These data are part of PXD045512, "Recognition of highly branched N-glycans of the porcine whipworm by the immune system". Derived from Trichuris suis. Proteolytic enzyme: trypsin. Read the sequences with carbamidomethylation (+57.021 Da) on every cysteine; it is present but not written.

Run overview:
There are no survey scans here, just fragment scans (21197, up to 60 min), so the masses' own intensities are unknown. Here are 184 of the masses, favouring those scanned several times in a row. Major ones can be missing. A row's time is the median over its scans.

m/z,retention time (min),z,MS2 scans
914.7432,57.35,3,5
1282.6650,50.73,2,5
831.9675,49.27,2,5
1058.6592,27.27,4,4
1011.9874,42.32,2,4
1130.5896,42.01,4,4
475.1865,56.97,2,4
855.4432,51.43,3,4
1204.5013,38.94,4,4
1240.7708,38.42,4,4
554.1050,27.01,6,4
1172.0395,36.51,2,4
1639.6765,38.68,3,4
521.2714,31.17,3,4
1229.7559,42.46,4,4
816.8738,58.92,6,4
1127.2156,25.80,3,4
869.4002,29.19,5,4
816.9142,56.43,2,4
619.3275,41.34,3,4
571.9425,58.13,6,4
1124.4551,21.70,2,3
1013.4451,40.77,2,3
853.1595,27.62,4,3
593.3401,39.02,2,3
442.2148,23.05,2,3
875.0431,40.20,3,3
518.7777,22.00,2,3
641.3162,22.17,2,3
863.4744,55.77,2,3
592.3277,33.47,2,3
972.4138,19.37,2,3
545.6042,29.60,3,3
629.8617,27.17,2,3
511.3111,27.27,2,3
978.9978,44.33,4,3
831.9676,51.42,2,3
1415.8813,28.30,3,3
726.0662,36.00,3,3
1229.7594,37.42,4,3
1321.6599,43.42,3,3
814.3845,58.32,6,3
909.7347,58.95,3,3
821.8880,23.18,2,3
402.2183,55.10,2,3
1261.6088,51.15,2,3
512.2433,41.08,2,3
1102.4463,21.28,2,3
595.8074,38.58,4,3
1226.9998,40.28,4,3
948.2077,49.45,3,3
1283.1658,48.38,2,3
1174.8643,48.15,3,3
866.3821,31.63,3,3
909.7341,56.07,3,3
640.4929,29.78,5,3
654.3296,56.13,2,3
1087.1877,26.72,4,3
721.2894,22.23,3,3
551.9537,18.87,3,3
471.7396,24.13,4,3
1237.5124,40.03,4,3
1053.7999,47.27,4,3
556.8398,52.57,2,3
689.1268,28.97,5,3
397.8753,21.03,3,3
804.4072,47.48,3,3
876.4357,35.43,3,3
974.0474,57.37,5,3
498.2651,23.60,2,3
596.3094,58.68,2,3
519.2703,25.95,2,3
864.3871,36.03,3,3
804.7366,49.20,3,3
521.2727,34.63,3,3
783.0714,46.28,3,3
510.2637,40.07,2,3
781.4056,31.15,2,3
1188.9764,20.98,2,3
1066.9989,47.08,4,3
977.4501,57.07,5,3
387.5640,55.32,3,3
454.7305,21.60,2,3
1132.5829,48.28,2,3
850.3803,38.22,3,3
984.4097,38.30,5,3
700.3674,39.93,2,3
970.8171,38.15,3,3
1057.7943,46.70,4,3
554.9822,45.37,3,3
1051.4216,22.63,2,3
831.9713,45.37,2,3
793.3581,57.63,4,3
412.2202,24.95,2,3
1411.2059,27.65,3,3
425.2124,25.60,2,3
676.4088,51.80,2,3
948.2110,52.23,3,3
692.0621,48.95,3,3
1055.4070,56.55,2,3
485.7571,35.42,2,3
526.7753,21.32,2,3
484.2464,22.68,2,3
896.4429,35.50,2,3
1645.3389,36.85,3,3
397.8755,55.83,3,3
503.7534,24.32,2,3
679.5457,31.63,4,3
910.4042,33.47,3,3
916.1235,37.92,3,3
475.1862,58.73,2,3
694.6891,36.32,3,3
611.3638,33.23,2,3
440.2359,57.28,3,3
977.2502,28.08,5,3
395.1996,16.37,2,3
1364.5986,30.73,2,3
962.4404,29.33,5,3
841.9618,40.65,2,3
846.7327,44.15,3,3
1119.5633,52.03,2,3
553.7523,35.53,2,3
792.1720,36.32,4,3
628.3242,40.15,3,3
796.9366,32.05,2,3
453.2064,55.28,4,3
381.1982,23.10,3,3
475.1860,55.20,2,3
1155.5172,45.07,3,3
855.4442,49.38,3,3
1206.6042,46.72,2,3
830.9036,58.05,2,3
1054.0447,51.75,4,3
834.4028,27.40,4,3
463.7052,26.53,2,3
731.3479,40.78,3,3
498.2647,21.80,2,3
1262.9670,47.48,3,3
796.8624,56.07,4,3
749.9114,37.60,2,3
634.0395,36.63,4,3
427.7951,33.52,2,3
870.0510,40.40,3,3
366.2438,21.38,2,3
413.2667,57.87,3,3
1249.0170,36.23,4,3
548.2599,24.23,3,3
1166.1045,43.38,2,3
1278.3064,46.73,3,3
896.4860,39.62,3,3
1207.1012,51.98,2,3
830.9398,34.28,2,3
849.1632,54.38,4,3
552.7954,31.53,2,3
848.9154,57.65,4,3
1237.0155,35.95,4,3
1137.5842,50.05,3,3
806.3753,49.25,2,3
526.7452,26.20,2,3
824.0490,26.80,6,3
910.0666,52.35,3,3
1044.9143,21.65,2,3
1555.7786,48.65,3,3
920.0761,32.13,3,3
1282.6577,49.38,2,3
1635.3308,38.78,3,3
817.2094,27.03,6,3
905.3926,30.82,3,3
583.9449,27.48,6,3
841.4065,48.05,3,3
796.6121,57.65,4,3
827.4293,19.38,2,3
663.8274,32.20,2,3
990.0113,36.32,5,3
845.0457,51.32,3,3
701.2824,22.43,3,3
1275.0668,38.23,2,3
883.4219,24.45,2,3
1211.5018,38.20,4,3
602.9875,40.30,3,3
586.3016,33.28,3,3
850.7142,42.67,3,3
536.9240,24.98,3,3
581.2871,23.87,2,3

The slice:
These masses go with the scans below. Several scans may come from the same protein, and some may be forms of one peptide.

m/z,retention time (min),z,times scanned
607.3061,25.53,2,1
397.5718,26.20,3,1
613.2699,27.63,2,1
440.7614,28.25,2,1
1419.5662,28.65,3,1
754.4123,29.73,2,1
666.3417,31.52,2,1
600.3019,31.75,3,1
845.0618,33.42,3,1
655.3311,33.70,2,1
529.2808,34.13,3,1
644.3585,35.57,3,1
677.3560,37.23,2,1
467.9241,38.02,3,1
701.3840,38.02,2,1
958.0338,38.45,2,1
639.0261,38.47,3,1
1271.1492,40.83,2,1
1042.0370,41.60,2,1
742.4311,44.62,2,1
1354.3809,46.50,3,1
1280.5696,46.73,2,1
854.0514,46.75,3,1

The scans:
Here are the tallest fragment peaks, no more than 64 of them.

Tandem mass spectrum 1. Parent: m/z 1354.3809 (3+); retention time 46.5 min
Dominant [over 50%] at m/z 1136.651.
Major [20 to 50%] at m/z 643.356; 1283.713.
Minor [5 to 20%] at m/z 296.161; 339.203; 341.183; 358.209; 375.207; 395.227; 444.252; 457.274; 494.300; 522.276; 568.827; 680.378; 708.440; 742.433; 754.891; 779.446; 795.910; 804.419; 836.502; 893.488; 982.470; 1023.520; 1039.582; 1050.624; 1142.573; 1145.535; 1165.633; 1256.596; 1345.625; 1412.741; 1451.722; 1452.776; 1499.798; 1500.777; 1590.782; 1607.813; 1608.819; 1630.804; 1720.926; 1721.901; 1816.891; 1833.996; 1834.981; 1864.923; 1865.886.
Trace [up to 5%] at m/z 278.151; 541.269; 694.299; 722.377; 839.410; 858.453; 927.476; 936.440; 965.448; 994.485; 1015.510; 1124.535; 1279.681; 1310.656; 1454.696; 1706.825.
Explained peaks: y10 (1136.65), y11 (1283.71), y5 (643.36), int(PPTVV) (494.30), y3 (358.21), y13 (1499.80), y6 (742.43), b16 (1720.93), y9 (1039.58), y12 (1412.74), b15 isotope (1608.82), b13 (1451.72), int(PPTVVW) (680.38), y4 (457.27), int(PPTV) (395.23), b15 (1607.81), y10^2+ (568.83), y14 (1630.80), b15^2+ (804.42), b9 (1050.62), b15-17^2+ (795.91), y16 (1864.92), y3-17 (341.18), b14^2+ (754.89), int(PPT) (296.16), b17 (1834.00), b7 (836.50), b6 (708.44), b15-17 (1590.78), int(PQI) (339.20), int(PPT-18) (278.15), b11 (1279.68)
Sequences that fit:
  KPQILQQTLDNGDGVIIFDVSFMSEFPPTVVWVNPK as its M+2 isotope: 98%
Protein: Ig-like domain-containing protein (M513_02864, A0A085NAW8)

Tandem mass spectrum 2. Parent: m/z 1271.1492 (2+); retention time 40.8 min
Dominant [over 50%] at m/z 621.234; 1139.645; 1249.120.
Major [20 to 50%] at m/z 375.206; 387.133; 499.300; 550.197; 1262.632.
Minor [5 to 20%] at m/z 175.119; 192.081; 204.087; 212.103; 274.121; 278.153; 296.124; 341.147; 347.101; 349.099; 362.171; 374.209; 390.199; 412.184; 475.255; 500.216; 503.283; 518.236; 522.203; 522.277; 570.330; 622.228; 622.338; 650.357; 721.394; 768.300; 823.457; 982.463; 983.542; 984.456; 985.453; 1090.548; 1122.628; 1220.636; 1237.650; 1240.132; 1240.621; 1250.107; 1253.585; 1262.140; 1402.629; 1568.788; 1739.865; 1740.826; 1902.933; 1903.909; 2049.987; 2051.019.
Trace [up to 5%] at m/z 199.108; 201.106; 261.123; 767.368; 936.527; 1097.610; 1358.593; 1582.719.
Explained peaks: y9 (1139.65), precursor-17^2+ (1262.63), y4 (499.30), precursor-18^2+ (1262.14), y9-17 (1122.63), y1 (175.12), b12 (1402.63), y7-17 (823.46), b3 (362.17), y15-17 (1739.87), b4 (475.26), y16-17 (1902.93), y17-17 (2049.99), b15-18 (1740.83), int(PYL) (374.21), y13-17 (1568.79), y10-17 (1237.65), y18^2+ (1090.55), b2 (199.11)
Sequences that fit:
  TPYLFYGNSMLDWIGQRPNLR: 90%
Protein: Strictosidine synthase conserved region domain-containing protein (M513_07435, A0A085NCC8)

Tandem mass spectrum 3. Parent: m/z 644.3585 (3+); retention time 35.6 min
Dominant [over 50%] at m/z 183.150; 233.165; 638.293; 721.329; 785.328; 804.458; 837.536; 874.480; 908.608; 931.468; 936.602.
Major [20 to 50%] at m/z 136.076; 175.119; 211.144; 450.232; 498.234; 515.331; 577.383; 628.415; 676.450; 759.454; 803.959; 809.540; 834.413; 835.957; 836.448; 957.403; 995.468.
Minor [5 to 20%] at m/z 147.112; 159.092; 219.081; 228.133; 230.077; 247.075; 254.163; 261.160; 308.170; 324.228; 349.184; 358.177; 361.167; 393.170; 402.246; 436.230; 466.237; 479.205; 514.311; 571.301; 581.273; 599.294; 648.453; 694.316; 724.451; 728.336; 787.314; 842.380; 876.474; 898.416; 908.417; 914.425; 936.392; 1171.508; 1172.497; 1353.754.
Explained peaks: b8 (936.60), a8 (908.61), b7 (837.54), y6 (638.29), y9-64 (931.47), y7-64 (721.33), a2 (233.17), y15-64^2+ isotope (804.46), y7 (785.33), y15-64^2+ (803.96), y9 (995.47), y9^2+ (498.23), a7 (809.54), int(PRPLLV) (676.45), y8-64 (834.41), y1 (175.12), y15^2+ (835.96), int(PRPLL) (577.38), y4 (450.23), b6 (724.45), y8 (898.42), int(PLM(ox)) (358.18), y5 (581.27), b2 (261.16), y9-64^2+ (466.24), y3 (349.18), y7-64^2+ (361.17), y13-64 (1353.75), int(PLL) (324.23), b4 (514.31), y7^2+ (393.17)
Sequences that fit:
  FIPRPLLVPLM(ox)GMTSSR: 99%
Protein: Strictosidine synthase conserved region domain-containing protein (M513_07435, A0A085NCC8)

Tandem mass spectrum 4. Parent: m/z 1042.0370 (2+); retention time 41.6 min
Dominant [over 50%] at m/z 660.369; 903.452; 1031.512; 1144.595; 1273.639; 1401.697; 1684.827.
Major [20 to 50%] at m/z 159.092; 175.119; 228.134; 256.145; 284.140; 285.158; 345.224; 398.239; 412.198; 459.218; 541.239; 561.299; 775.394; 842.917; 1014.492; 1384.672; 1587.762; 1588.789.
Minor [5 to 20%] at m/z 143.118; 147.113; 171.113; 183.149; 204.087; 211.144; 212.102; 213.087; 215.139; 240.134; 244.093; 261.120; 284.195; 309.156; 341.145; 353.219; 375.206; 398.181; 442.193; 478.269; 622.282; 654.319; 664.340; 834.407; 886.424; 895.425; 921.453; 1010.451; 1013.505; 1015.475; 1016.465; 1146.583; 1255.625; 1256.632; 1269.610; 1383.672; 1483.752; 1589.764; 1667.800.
Explained peaks: y11 (1273.64), y9 (1031.51), y14 (1684.83), y10 (1144.60), y12 (1401.70), y6 (660.37), y8 (903.45), int(PW) (284.14), y5 (561.30), imm(W) (159.09), int(PWQ) (412.20), y12-17 (1384.67), y3 (345.22), int(PWQE) (541.24), y7 (775.39), y1 (175.12), int(PW-28) (256.15), y13 (1587.76), y14^2+ (842.92), y9-17 (1014.49), b4 (398.24), int(GIN) (285.16), int(IN) (228.13), b2 (171.11), y14-17^2+ (834.41), b3 (284.20), y9-18 (1013.51), int(NP) (212.10), b5-17 (478.27), int(NPW) (398.18), int(QD) (244.09), y11-18 isotope (1256.63), b8-17 (921.45), y11-18 (1255.63), a2 (143.12), y14-17 (1667.80), b6-17 (664.34), y8-17 (886.42)
Sequences that fit:
  LGINPWQEIQQDVSEGIR as its M+1 isotope: 99%
Protein: ATP-dependent (S)-NAD(P)H-hydrate dehydratase (M514_20730, A0A085NCB4)

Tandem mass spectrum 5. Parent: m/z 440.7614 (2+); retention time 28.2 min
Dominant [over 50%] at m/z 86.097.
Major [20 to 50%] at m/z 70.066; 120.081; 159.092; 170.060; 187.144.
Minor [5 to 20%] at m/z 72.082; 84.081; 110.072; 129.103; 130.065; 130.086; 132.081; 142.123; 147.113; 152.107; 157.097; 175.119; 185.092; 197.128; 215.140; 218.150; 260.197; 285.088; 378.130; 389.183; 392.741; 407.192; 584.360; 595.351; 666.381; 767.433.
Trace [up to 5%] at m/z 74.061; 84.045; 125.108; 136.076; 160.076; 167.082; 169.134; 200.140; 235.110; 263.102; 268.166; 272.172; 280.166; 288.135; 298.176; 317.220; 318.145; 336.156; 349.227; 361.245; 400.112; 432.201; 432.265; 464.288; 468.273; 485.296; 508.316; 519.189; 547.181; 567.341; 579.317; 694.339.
Explained peaks: imm(L/I) (86.10), imm(F) (120.08), a2 (187.14), y1 (147.11), y1-18 (129.10), imm(K-17) (84.08), y1-17 (130.09), y6 (666.38), b2 (215.14), b2-18 (197.13), y2 (260.20), y7 (767.43), int(TASF) (407.19), y5 (595.35), y3 (361.25), imm(T) (74.06), int(SFT-18) (318.15), y5^2+ (298.18), y4 (508.32), b3-18 (268.17), int(SFT) (336.16)
Sequences that fit:
  LTASFTIK: 99%
Protein: Ig-like domain-containing protein (M513_02864, A0A085NAW8)

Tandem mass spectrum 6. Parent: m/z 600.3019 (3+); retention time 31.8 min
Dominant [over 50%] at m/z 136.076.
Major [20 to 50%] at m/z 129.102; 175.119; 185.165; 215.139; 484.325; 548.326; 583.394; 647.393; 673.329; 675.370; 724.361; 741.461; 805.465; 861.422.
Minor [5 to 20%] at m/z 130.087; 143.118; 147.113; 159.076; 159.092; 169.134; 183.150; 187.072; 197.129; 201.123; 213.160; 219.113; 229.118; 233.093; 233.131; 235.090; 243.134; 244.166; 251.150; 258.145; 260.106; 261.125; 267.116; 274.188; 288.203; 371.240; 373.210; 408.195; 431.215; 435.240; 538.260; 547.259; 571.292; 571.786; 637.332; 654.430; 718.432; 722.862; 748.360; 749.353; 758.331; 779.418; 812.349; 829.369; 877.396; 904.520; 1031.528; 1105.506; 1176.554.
Explained peaks: imm(Y) (136.08), y7-64 (741.46), y4 (548.33), y1 (175.12), b13-17^2+ (673.33), y4-64 (484.33), y5-64 (583.39), y5 (647.39), y7 (805.47), b8 (829.37), y6-64 (654.43), a2 (201.12), y6 (718.43), y3 (435.24), b7 (758.33), b2 (229.12), y2 (288.20), y3-64 (371.24), b8-17 (812.35), int(SAV) (258.15)
Sequences that fit:
  LDDKGNDAYSAVLM(ox)IR as its M+2 isotope: 99%
Protein: Ig-like domain-containing protein (M513_02864, A0A085NAW8)

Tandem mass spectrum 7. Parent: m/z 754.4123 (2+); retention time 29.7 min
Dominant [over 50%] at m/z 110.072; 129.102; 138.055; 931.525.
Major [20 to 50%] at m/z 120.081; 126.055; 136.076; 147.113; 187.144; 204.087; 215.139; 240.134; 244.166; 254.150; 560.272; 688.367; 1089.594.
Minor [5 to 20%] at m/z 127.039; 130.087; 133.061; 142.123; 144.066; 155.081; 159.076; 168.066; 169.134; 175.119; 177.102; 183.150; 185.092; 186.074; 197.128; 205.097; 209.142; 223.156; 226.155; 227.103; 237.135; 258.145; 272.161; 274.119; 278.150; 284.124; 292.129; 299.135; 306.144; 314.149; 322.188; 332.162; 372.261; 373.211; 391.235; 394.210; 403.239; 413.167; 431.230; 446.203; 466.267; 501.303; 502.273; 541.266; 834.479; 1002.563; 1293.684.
Explained peaks: y8 (931.53), y1-18 (129.10), y2 (244.17), imm(F) (120.08), b3-18 (254.15), a2 (187.14), int(PSFVE) (560.27), y10 (1089.59), int(PSFVEK) (688.37), b2 (215.14), y1 (147.11), int(PSFV) (431.23), int(PSF) (332.16), y9 (1002.56), y3 (372.26), b2-18 (197.13), y12 (1293.68), y1-17 (130.09), y8^2+ (466.27), y2-18 (226.16), int(GFS-18) (274.12), y4 (501.30), int(TGF) (306.14), int(PSF-18) (314.15), b3 (272.16), int(GFS) (292.13), y7 (834.48)
Sequences that fit:
  LTGFSAPSFVEKPK: 99%
Protein: Ig-like domain-containing protein (M513_02864, A0A085NAW8)

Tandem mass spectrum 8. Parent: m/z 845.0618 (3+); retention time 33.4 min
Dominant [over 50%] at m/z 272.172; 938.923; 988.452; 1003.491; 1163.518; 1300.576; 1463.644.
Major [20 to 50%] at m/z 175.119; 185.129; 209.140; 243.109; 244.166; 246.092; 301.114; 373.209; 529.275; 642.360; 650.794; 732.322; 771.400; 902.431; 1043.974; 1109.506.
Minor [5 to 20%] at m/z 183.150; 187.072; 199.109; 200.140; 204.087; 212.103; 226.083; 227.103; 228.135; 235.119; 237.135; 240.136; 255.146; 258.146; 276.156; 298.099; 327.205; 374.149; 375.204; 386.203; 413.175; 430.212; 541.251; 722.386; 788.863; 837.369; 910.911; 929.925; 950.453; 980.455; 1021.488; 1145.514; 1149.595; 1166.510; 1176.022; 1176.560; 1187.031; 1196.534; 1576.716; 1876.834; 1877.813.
Explained peaks: y9 (1163.52), y2 (272.17), y15^2+ (938.92), y10 (1300.58), y11 (1463.64), y16^2+ (988.45), y8 (1003.49), b2 (185.13), int(NQ) (243.11), y10^2+ (650.79), y7 (902.43), y6 (771.40), y5 (642.36), y1 (175.12), y4 (529.28), y17-17^2+ (1043.97), int(GEN) (301.11), int(MN) (246.09), y18^2+ (1109.51), y11^2+ (732.32), int(MNQ) (374.15), int(EP) (227.10), y12^2+ (788.86), b4 (430.21), y13-17^2+ (837.37), y2-17 (255.15), y6^2+ (386.20), y15 (1876.83), int(EP-28) (199.11), int(HC) (298.10), int(GE) (187.07), int(QV-28) (200.14), y12 (1576.72), y9-18 (1145.51), y19-17^2+ (1166.51), y15-18^2+ (929.93), int(QV) (228.14)
Sequences that fit:
  LAMNQVGENIYHCTMEIQEPR: 99%
Protein: Ig-like domain-containing protein (M513_02864, A0A085NAW8)

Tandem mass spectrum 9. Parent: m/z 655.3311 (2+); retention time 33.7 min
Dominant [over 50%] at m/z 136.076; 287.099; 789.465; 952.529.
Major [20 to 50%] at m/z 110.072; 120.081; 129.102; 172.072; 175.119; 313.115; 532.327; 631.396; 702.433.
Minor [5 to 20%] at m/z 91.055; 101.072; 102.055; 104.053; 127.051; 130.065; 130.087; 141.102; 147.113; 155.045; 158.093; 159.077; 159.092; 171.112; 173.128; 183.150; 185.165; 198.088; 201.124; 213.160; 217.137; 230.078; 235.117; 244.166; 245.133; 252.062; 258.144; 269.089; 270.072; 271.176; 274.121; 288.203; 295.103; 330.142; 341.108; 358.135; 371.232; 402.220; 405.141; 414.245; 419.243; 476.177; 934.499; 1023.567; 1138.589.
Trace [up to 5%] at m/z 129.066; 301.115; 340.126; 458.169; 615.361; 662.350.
Explained peaks: y7 (789.47), imm(Y) (136.08), y8 (952.53), b3 (287.10), y1 (175.12), y6 (702.43), b2 (172.07), y4 (532.33), y5 (631.40), y9 (1023.57), b3-17 (270.07), b4-17 (341.11), y3 (419.24), int(VL-28) (185.17), y10 (1138.59), imm(M) (104.05), b4 (358.14), b2-17 (155.05), y2 (288.20), int(SAV) (258.14), int(LM-28) (217.14), int(VL) (213.16), y2-17 (271.18), a4 (330.14), b3-18 (269.09), int(LM) (245.13), int(SA) (159.08), int(AV) (171.11), int(ND) (230.08), y1-17 (158.09), int(SAVL) (371.23), y3-17 (402.22), int(NDA) (301.12), b4-18 (340.13)
Sequences that fit:
  GNDAYSAVLMIR: 99%
Protein: Ig-like domain-containing protein (M513_02864, A0A085NAW8)

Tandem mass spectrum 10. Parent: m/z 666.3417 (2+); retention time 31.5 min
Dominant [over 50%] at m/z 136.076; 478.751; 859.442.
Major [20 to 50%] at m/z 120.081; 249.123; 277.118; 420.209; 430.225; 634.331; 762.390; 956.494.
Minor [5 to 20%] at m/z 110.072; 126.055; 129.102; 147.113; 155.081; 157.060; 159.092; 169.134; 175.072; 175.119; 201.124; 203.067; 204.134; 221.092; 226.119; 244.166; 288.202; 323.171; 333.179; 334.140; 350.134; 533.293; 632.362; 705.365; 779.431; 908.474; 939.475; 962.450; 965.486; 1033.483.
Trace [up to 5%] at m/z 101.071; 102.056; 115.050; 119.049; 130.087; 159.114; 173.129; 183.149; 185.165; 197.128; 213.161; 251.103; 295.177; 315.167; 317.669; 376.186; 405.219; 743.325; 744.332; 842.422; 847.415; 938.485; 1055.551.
Explained peaks: y9^2+ (478.75), y8 (859.44), b2 (277.12), y8^2+ (430.23), y9 (956.49), y5 (634.33), a2 (249.12), imm(F) (120.08), y7 (762.39), int(PGA) (226.12), y1 (175.12), int(PG) (155.08), y6 (705.37), int(PPGA) (323.17), y9-17 (939.48), int(VP-28) (169.13), imm(E) (102.06), int(VP) (197.13), b3 (376.19), y9-18 (938.49), y8-17 (842.42)
Sequences that fit:
  FEVPPGAPTFNR: 99%
Protein: Ig-like domain-containing protein (M513_02864, A0A085NAW8)

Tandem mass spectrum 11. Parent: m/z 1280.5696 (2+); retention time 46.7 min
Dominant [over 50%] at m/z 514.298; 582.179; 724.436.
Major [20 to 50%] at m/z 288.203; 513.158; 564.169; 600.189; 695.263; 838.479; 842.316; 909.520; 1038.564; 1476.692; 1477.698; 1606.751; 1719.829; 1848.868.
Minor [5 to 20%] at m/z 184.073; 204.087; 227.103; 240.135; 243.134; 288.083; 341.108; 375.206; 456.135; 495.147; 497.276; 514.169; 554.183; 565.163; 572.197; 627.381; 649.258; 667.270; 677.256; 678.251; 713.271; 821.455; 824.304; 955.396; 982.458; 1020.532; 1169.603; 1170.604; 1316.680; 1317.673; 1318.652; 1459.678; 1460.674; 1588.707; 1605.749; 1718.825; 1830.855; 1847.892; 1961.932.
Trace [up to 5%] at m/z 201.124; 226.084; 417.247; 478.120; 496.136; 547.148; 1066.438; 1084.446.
Explained peaks: y4 (514.30), y6 (724.44), b6-18 (582.18), y7 (838.48), b7-18 (695.26), y2 (288.20), b5 (513.16), y12 isotope (1477.70), y8 (909.52), b6 (600.19), b8 (842.32), y12 (1476.69), y9 (1038.56), y10 isotope (1170.60), y10 (1169.60), b4 (456.14), y11 isotope (1317.67), y13 (1605.75), y14 (1718.83), y11 (1316.68), b7 (713.27), b8-18 (824.30), b3 (341.11), y4-17 (497.28), y15 (1847.89), b9 (955.40), int(IE) (243.13), y15-17 (1830.86), y13-17 (1588.71), a6 (572.20), y9-18 (1020.53), b5-18 (495.15), int(DDG) (288.08), y5 (627.38), y7-17 (821.46), y12-17 isotope (1460.67), y12-17 (1459.68), int(PE) (227.10), b10-18 (1066.44), b2 (226.08), b5-17 (496.14), int(SI) (201.12), y3 (417.25), b10 (1084.45)
Sequences that fit:
  (pyro)-QNDDGSIELECFMEANPLPEIR: 99%
Protein: Ig-like domain-containing protein (M513_02864, A0A085NAW8)

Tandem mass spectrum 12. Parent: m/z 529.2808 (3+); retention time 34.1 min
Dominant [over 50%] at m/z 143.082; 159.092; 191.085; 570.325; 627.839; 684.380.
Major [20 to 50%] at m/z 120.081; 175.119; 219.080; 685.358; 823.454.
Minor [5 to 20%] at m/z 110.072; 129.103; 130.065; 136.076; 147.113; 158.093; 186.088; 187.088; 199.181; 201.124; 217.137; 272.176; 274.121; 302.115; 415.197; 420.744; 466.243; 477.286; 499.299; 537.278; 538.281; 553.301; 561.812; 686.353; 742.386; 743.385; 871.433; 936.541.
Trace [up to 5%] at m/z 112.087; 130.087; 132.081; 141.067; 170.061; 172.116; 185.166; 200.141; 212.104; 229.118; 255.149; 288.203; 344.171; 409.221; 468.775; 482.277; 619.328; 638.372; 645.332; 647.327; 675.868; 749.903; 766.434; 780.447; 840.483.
Explained peaks: y9^2+ (570.33), y11^2+ (684.38), y10^2+ (627.84), a2 (191.09), imm(W) (159.09), y7-17 (823.45), b2 (219.08), y1 (175.12), y8^2+ (477.29), y7^2+ (420.74), y4 (499.30), int(DW) (302.12), int(LDW) (415.20), y8-17 (936.54), int(GQ) (186.09), y9-17^2+ (561.81), int(DW-28) (274.12), y1-17 (158.09), int(LD-28) (201.12), y5-17 (638.37), y4-17 (482.28), int(LD) (229.12), y10-17^2+ (619.33), y2 (288.20), int(PN) (212.10), y12^2+ (749.90), y8-17^2+ (468.78), imm(R-17) (112.09), y7 (840.48), y11-17^2+ (675.87), y6-17 (766.43)
Sequences that fit:
  SMLDWIGQRPNLR: 99%
Protein: Strictosidine synthase conserved region domain-containing protein (M513_07435, A0A085NCC8)

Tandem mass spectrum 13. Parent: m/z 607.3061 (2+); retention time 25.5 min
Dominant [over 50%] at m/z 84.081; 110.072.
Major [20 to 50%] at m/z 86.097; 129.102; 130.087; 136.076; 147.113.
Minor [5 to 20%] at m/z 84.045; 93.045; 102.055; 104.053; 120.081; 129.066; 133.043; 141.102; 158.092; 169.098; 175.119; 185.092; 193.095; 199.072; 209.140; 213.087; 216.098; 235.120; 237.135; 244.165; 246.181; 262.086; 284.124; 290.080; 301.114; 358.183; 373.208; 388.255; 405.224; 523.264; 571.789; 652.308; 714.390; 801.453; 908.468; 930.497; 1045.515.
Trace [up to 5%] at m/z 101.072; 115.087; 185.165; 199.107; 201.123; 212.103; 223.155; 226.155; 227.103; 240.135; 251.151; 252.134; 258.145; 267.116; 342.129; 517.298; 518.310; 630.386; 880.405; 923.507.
Explained peaks: imm(K-17) (84.08), y1-18 (129.10), imm(L/I) (86.10), y1 (147.11), y1-17 (130.09), y11^2+ (571.79), a2 (141.10), y10 (1045.52), imm(E-18) (84.05), b2 (169.10), y8 (801.45), imm(E) (102.06), y2 (246.18), y9 (930.50), y4 (388.26), b3 (284.12), int(EGN) (301.11), y10^2+ (523.26), int(PDE) (342.13), y5 (517.30), y6 (630.39)
Sequences that fit:
  APDEGNLEAAVK: 99%
Protein: ATP-dependent (S)-NAD(P)H-hydrate dehydratase (M514_20730, A0A085NCB4)

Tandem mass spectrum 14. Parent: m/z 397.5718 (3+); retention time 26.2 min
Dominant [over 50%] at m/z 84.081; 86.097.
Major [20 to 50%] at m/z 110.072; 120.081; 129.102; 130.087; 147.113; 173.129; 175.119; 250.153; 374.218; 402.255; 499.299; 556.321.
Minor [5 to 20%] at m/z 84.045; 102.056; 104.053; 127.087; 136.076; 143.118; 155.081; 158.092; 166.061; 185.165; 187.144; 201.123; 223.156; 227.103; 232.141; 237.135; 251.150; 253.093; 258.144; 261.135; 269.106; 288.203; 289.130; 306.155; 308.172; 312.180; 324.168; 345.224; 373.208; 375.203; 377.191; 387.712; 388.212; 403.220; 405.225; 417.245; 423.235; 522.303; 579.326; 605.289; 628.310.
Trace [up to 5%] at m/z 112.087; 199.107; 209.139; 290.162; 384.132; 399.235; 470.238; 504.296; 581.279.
Explained peaks: imm(L/I) (86.10), imm(H) (110.07), y1 (175.12), y5^2+ (250.15), y5 (499.30), y6 (556.32), b2 (237.14), b5 (522.30), b4 (423.24), b4-18 (405.23), b3 (324.17), b3-18 (306.16), y1-17 (158.09), y2 (232.14), y3 (345.22), imm(R-17) (112.09), a2 (209.14), b5-18 (504.30)
Sequences that fit:
  VHSVVLGPGLGR: 99%
Protein: ATP-dependent (S)-NAD(P)H-hydrate dehydratase (M514_20730, A0A085NCB4)

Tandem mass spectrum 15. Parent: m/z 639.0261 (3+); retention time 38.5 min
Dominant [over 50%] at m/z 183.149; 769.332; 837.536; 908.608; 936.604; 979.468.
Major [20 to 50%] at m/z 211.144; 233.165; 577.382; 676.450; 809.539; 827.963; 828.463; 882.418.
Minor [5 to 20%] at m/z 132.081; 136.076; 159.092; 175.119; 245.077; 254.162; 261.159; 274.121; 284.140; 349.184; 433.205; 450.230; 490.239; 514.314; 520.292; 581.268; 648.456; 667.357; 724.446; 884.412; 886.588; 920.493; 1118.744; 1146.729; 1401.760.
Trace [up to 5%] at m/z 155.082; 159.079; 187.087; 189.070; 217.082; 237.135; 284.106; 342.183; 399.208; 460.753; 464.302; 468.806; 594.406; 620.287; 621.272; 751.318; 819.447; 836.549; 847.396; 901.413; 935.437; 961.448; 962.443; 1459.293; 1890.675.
Compared with scan 3, this peptide measures about 16.00 Da lighter. Recurring here: that scan's b4, b6, b7, b8, y1, y3, y4 and y5. Moved by the same mass, divided by the ion's charge: scan 3's y7 to 769.33, y8 to 882.42, y9 to 979.47, y9^2+ to 490.24, y15^2+ to 827.96.
Explained peaks: y7 (769.33), b8 (936.60), y9 (979.47), a8 (908.61), b7 (837.54), int(IP-28) (183.15), y15^2+ isotope (828.46), a2 (233.17), int(IP) (211.14), y8 (882.42), y15^2+ (827.96), int(PRPLLV) (676.45), a7 (809.54), int(PRPLL) (577.38), y4 (450.23), y5 (581.27), y9^2+ (490.24), int(PR) (254.16), b6 (724.45), y1 (175.12), y13 (1401.76), y3 (349.18), b4 (514.31), b2 (261.16), y4-17 (433.21), y9-17 (962.44), b8^2+ (468.81), int(PLMG) (399.21), y6-17 (621.27), int(IPRP) (464.30), y7-18 (751.32), y6-18 (620.29), int(PLM) (342.18), y15-17^2+ (819.45), int(MG) (189.07)
Sequences that fit:
  FIPRPLLVPLMGMTSSR: 99%
Protein: Strictosidine synthase conserved region domain-containing protein (M513_07435, A0A085NCC8)

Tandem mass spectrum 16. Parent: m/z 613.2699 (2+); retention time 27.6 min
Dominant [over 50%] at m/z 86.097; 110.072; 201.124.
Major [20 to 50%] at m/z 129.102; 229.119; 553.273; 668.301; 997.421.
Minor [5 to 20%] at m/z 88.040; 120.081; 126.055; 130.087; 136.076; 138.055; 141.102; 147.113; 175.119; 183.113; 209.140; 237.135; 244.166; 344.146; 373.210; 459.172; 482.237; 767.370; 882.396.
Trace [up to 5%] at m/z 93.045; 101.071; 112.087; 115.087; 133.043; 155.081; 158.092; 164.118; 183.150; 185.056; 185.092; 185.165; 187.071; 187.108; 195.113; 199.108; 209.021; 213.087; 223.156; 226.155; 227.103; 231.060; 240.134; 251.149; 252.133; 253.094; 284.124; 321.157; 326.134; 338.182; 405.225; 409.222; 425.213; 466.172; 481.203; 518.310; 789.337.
Explained peaks: a2 (201.12), imm(L/I) (86.10), y5 (553.27), y6 (668.30), b2 (229.12), y9 (997.42), y1 (175.12), imm(Y) (136.08), y7 (767.37), y8 (882.40), y4 (482.24), b3 (344.15), b4 (459.17), a1 (88.04), int(DD) (231.06), y1-17 (158.09), y2-17 (321.16), imm(R-17) (112.09), y2 (338.18), y3 (425.21), b3-18 (326.13), int(DA) (187.07)
Sequences that fit:
  DLDDVDAGSYR: 99%
Protein: Ig-like domain-containing protein (M513_02864, A0A085NAW8)

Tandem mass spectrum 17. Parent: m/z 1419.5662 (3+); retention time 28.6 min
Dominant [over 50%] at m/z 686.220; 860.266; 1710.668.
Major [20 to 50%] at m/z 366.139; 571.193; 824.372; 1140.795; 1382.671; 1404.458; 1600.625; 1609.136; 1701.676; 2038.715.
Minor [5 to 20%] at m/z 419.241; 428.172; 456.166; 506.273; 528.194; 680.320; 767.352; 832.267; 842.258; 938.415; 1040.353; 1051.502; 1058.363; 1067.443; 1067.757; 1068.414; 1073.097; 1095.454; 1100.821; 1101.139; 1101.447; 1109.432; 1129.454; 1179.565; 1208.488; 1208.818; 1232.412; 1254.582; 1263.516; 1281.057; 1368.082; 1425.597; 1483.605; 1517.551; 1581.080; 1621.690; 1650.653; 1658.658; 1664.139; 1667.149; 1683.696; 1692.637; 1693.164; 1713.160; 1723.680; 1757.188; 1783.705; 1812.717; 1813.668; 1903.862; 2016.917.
Explained peaks: nothing assigned
Sequences that fit: not identified

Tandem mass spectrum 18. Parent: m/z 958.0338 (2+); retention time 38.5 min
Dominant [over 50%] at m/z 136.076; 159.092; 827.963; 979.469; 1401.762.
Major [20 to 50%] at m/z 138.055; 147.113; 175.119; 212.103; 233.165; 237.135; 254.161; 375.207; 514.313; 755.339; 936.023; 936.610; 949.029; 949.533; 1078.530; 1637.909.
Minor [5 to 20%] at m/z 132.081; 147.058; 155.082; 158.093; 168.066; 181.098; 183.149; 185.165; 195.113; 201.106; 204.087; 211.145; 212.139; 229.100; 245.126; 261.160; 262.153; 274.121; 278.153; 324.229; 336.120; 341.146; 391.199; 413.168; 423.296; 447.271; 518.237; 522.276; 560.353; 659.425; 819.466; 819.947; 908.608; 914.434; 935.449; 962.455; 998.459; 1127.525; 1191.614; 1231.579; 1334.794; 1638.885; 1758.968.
Same neutral mass as scan 15, at another charge and at about the same time. Recurring here: scan 15's b2, b4, b8, y1, y9, y13 and y15^2+.
Explained peaks: y13 (1401.76), y9 (979.47), y15^2+ (827.96), precursor-17^2+ (949.53), int(PR) (254.16), b4 (514.31), b8 (936.61), y1 (175.12), a2 (233.17), precursor-18^2+ (949.03), y10 (1078.53), y15-17 (1637.91), y9-17 (962.46), int(PLL) (324.23), int(IP) (211.15), int(IP-28) (183.15), y2-17 (245.13), y11 (1191.61), y1-17 (158.09), int(PLLV) (423.30), b12 (1334.79), a8 (908.61), b2 (261.16), y2 (262.15)
Sequences that fit:
  FIPRPLLVPLMGMTSSR: 99%
Protein: Strictosidine synthase conserved region domain-containing protein (M513_07435, A0A085NCC8)

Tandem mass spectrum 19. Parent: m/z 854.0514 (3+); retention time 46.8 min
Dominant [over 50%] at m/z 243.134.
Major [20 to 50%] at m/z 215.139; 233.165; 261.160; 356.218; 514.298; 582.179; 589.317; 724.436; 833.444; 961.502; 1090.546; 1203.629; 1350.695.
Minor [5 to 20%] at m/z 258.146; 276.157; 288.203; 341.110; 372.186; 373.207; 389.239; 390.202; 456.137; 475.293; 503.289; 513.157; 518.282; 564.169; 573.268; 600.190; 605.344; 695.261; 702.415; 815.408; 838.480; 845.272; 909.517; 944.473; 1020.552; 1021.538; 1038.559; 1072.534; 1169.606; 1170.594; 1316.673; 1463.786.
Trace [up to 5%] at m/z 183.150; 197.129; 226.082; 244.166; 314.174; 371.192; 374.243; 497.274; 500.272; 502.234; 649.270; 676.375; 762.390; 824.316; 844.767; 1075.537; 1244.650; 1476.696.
Same neutral mass as scan 11, at another charge and at about the same time. Shared peaks include that scan's y4, y6, y7, y8, y9, y10, y11 and y12.
Explained peaks: y6 (724.44), int(IEL) (356.22), y4 (514.30), b6-18 (582.18), y7 (838.48), y8 (909.52), y2 (288.20), y9 (1038.56), y10 (1169.61), b5 (513.16), b7-18 (695.26), y9-18 (1020.55), b4 (456.14), int(GSI) (258.15), y11 (1316.67), b3 (341.11), b6 (600.19), y9-17 (1021.54), y12 (1476.70), y4-17 (497.27), b2 (226.08)
Sequences that fit:
  (pyro)-QNDDGSIELECFMEANPLPEIR: 99%
Protein: Ig-like domain-containing protein (M513_02864, A0A085NAW8)

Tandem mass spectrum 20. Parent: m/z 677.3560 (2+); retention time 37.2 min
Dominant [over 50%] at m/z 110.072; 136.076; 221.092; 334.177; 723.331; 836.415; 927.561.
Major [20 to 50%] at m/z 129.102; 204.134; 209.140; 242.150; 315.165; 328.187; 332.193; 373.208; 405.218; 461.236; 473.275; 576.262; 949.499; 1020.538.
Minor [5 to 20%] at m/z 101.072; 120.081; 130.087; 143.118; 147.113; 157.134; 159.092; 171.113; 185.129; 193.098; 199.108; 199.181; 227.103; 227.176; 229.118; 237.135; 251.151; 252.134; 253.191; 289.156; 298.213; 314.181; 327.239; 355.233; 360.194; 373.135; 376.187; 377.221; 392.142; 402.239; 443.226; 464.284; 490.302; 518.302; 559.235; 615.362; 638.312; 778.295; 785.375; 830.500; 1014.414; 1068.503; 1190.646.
Explained peaks: imm(Y) (136.08), y7 (836.42), y6 (723.33), b2 (221.09), b3 (334.18), y8 (949.50), y5 (576.26), b4 (405.22), y9 (1020.54), int(GLA) (242.15), y1-18 (129.10), y4 (461.24), y3 (332.19), y3-17 (315.17), y2 (204.13), imm(F) (120.08), a5 (490.30), int(LA) (185.13), y1 (147.11), y4-18 (443.23), a4 (377.22), int(GLAL) (355.23), b5 (518.30), y3-18 (314.18), y1-17 (130.09), int(LA-28) (157.13), int(GL) (171.11), int(LAL) (298.21), a2 (193.10), imm(Q) (101.07), y11 (1190.65), int(LL) (227.18), y5-17 (559.24), int(DEQ) (373.14), int(LFD) (376.19), int(LL-28) (199.18), int(FDE) (392.14), int(GL-28) (143.12)
Sequences that fit:
  YGLALLFDEQGK: 99%
Protein: Strictosidine synthase conserved region domain-containing protein (M513_07435, A0A085NCC8)

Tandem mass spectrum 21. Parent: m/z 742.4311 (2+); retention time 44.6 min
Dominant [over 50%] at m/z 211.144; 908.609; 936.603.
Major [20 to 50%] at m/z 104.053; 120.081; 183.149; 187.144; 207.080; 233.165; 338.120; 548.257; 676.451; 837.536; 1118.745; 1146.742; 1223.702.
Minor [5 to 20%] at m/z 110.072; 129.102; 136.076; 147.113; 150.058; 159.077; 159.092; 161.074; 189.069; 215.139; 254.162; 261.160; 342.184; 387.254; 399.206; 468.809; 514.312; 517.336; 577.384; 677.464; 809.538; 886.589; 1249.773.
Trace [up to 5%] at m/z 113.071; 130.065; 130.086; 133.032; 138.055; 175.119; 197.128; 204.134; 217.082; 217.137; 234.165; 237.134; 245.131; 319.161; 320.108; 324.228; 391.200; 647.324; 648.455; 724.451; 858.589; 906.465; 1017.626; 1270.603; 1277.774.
Against scan 18, the neutral mass is about 431.21 Da lighter. The peaks in common include that scan's b2, b4 and b8. Moved by the same mass: scan 18's y9 to 548.26 (y5 here), y10 to 647.32 (y6 here).
Explained peaks: b8 (936.60), a8 (908.61), int(IP) (211.14), int(IP-28) (183.15), imm(F) (120.08), imm(M) (104.05), b7 (837.54), a10 (1118.75), b10 (1146.74), y5 (548.26), y2 (207.08), a2 (233.17), y3 (338.12), int(PRPLLV) (676.45), y11 (1223.70), y1 (150.06), y2-18 (189.07), int(PLM) (342.18), a7 (809.54), b2 (261.16), int(PLMG) (399.21), b9^2+ (517.34), int(PRPLL) (577.38), b4 (514.31), int(PR) (254.16), b8^2+ (468.81), int(LM) (245.13), b11 (1277.77), int(VP) (197.13), int(PLL) (324.23), b6 (724.45), y6 (647.32), int(LM-28) (217.14), y3-18 (320.11)
Sequences that fit:
  FIPRPLLVPLMGM: 99%
Protein: Strictosidine synthase conserved region domain-containing protein (M513_07435, A0A085NCC8)

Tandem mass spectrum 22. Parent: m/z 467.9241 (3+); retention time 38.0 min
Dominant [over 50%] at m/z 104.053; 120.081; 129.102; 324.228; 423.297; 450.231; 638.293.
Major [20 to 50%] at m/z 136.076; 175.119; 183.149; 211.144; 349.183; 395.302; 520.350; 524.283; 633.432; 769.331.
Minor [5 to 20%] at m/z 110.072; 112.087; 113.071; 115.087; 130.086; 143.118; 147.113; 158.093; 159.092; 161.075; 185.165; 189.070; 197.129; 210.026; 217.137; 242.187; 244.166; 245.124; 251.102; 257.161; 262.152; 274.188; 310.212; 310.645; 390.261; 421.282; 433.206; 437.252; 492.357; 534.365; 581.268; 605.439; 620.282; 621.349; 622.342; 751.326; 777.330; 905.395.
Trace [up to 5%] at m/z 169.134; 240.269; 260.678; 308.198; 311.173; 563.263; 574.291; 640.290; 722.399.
Against scan 18, this peptide measures about 513.30 Da lighter. The peaks in common include that scan's y1 and y2. Shifted by that mass: scan 18's b8 to 423.30 (b4 here).
Explained peaks: y6 (638.29), imm(M) (104.05), b3 (324.23), b4 (423.30), y4 (450.23), b2 (211.14), y1 (175.12), y7 (769.33), a4 (395.30), a2 (183.15), b5 (520.35), b6 (633.43), y3 (349.18), y5 (581.27), y6-18 (620.28), y1-17 (158.09), y2-17 (245.12), int(MG) (189.07), int(MG-28) (161.08), a6 (605.44), a5 (492.36), y2 (262.15), int(LVP) (310.21), y7-18 (751.33), imm(R-17) (112.09), y4-17 (433.21), y6-18^2+ (310.65), int(VP) (197.13), y5-18 (563.26), int(VP-28) (169.13)
Sequences that fit:
  PLLVPLMGMTSSR: 99%
Protein: Strictosidine synthase conserved region domain-containing protein (M513_07435, A0A085NCC8)

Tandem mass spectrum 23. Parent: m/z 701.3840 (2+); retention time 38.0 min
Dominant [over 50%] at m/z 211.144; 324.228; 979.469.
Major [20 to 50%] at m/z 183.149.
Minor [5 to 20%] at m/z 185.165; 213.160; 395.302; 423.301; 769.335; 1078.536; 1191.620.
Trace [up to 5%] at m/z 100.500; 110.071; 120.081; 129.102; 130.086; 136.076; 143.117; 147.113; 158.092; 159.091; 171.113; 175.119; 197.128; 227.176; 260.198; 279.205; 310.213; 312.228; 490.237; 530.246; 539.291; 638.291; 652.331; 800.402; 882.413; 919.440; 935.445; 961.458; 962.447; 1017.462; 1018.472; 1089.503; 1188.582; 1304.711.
The same neutral mass as scan 22, at another charge and at about the same time. Shared peaks include scan 22's b2, b3, y1, y6 and y7.
Explained peaks: y9 (979.47), b2 (211.14), b3 (324.23), a2 (183.15), int(LV-28) (185.17), y10 (1078.54), int(LV) (213.16), y11 (1191.62), y7 (769.34), y6 (638.29), y9-17 (962.45), y1 (175.12), y8 (882.41), y9-18 (961.46), int(LVP) (310.21), int(LL) (227.18), y9^2+ (490.24), y12 (1304.71), int(PLMGM) (530.25), int(VP) (197.13), y1-17 (158.09)
Sequences that fit:
  PLLVPLMGMTSSR: 99%
Protein: Strictosidine synthase conserved region domain-containing protein (M513_07435, A0A085NCC8)

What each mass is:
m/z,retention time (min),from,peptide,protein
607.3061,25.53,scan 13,APDEGNLEAAVK,ATP-dependent (S)-NAD(P)H-hydrate dehydratase (A0A085NCB4)
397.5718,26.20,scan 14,VHSVVLGPGLGR,ATP-dependent (S)-NAD(P)H-hydrate dehydratase (A0A085NCB4)
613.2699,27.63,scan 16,DLDDVDAGSYR,Ig-like domain-containing protein (A0A085NAW8)
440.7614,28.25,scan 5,LTASFTIK,Ig-like domain-containing protein (A0A085NAW8)
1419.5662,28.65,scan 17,no label,-
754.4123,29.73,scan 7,LTGFSAPSFVEKPK,Ig-like domain-containing protein (A0A085NAW8)
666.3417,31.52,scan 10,FEVPPGAPTFNR,Ig-like domain-containing protein (A0A085NAW8)
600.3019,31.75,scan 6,LDDKGNDAYSAVLM(ox)IR as its M+2 isotope,Ig-like domain-containing protein (A0A085NAW8)
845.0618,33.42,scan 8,LAMNQVGENIYHCTMEIQEPR,Ig-like domain-containing protein (A0A085NAW8)
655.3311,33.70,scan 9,GNDAYSAVLMIR,Ig-like domain-containing protein (A0A085NAW8)
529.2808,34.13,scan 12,SMLDWIGQRPNLR,Strictosidine synthase conserved region domain-containing protein (A0A085NCC8)
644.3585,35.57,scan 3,FIPRPLLVPLM(ox)GMTSSR,Strictosidine synthase conserved region domain-containing protein (A0A085NCC8)
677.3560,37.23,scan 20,YGLALLFDEQGK,Strictosidine synthase conserved region domain-containing protein (A0A085NCC8)
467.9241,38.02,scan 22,PLLVPLMGMTSSR,Strictosidine synthase conserved region domain-containing protein (A0A085NCC8)
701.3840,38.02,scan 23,PLLVPLMGMTSSR,Strictosidine synthase conserved region domain-containing protein (A0A085NCC8)
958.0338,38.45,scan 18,FIPRPLLVPLMGMTSSR,Strictosidine synthase conserved region domain-containing protein (A0A085NCC8)
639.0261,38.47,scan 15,FIPRPLLVPLMGMTSSR,Strictosidine synthase conserved region domain-containing protein (A0A085NCC8)
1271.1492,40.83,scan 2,TPYLFYGNSMLDWIGQRPNLR,Strictosidine synthase conserved region domain-containing protein (A0A085NCC8)
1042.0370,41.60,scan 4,LGINPWQEIQQDVSEGIR as its M+1 isotope,ATP-dependent (S)-NAD(P)H-hydrate dehydratase (A0A085NCB4)
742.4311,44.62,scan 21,FIPRPLLVPLMGM,Strictosidine synthase conserved region domain-containing protein (A0A085NCC8)
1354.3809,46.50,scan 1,KPQILQQTLDNGDGVIIFDVSFMSEFPPTVVWVNPK as its M+2 isotope,Ig-like domain-containing protein (A0A085NAW8)
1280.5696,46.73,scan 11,(pyro)-QNDDGSIELECFMEANPLPEIR,Ig-like domain-containing protein (A0A085NAW8)
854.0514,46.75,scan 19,(pyro)-QNDDGSIELECFMEANPLPEIR,Ig-like domain-containing protein (A0A085NAW8)

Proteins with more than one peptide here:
- Scans 1, 5, 6, 7, 8, 9, 10, 11, 16 and 19: 9 peptides of Ig-like domain-containing protein (M513_02864, A0A085NAW8). These scans cover residues 17-38, 56-82, 100-113, 154-174 and 193-248 of its 321 residues.
- Scans 2, 3, 12, 15, 18, 20, 21, 22 and 23: 6 peptides of Strictosidine synthase conserved region domain-containing protein (M513_07435, A0A085NCC8). These scans cover residues 341-361 and 367-395 of its 660 residues.
- Scans 4, 13 and 14: 3 peptides of ATP-dependent (S)-NAD(P)H-hydrate dehydratase (M514_20730, A0A085NCB4). These scans cover residues 147-158, 223-234 and 1449-1466 of its 1525 residues.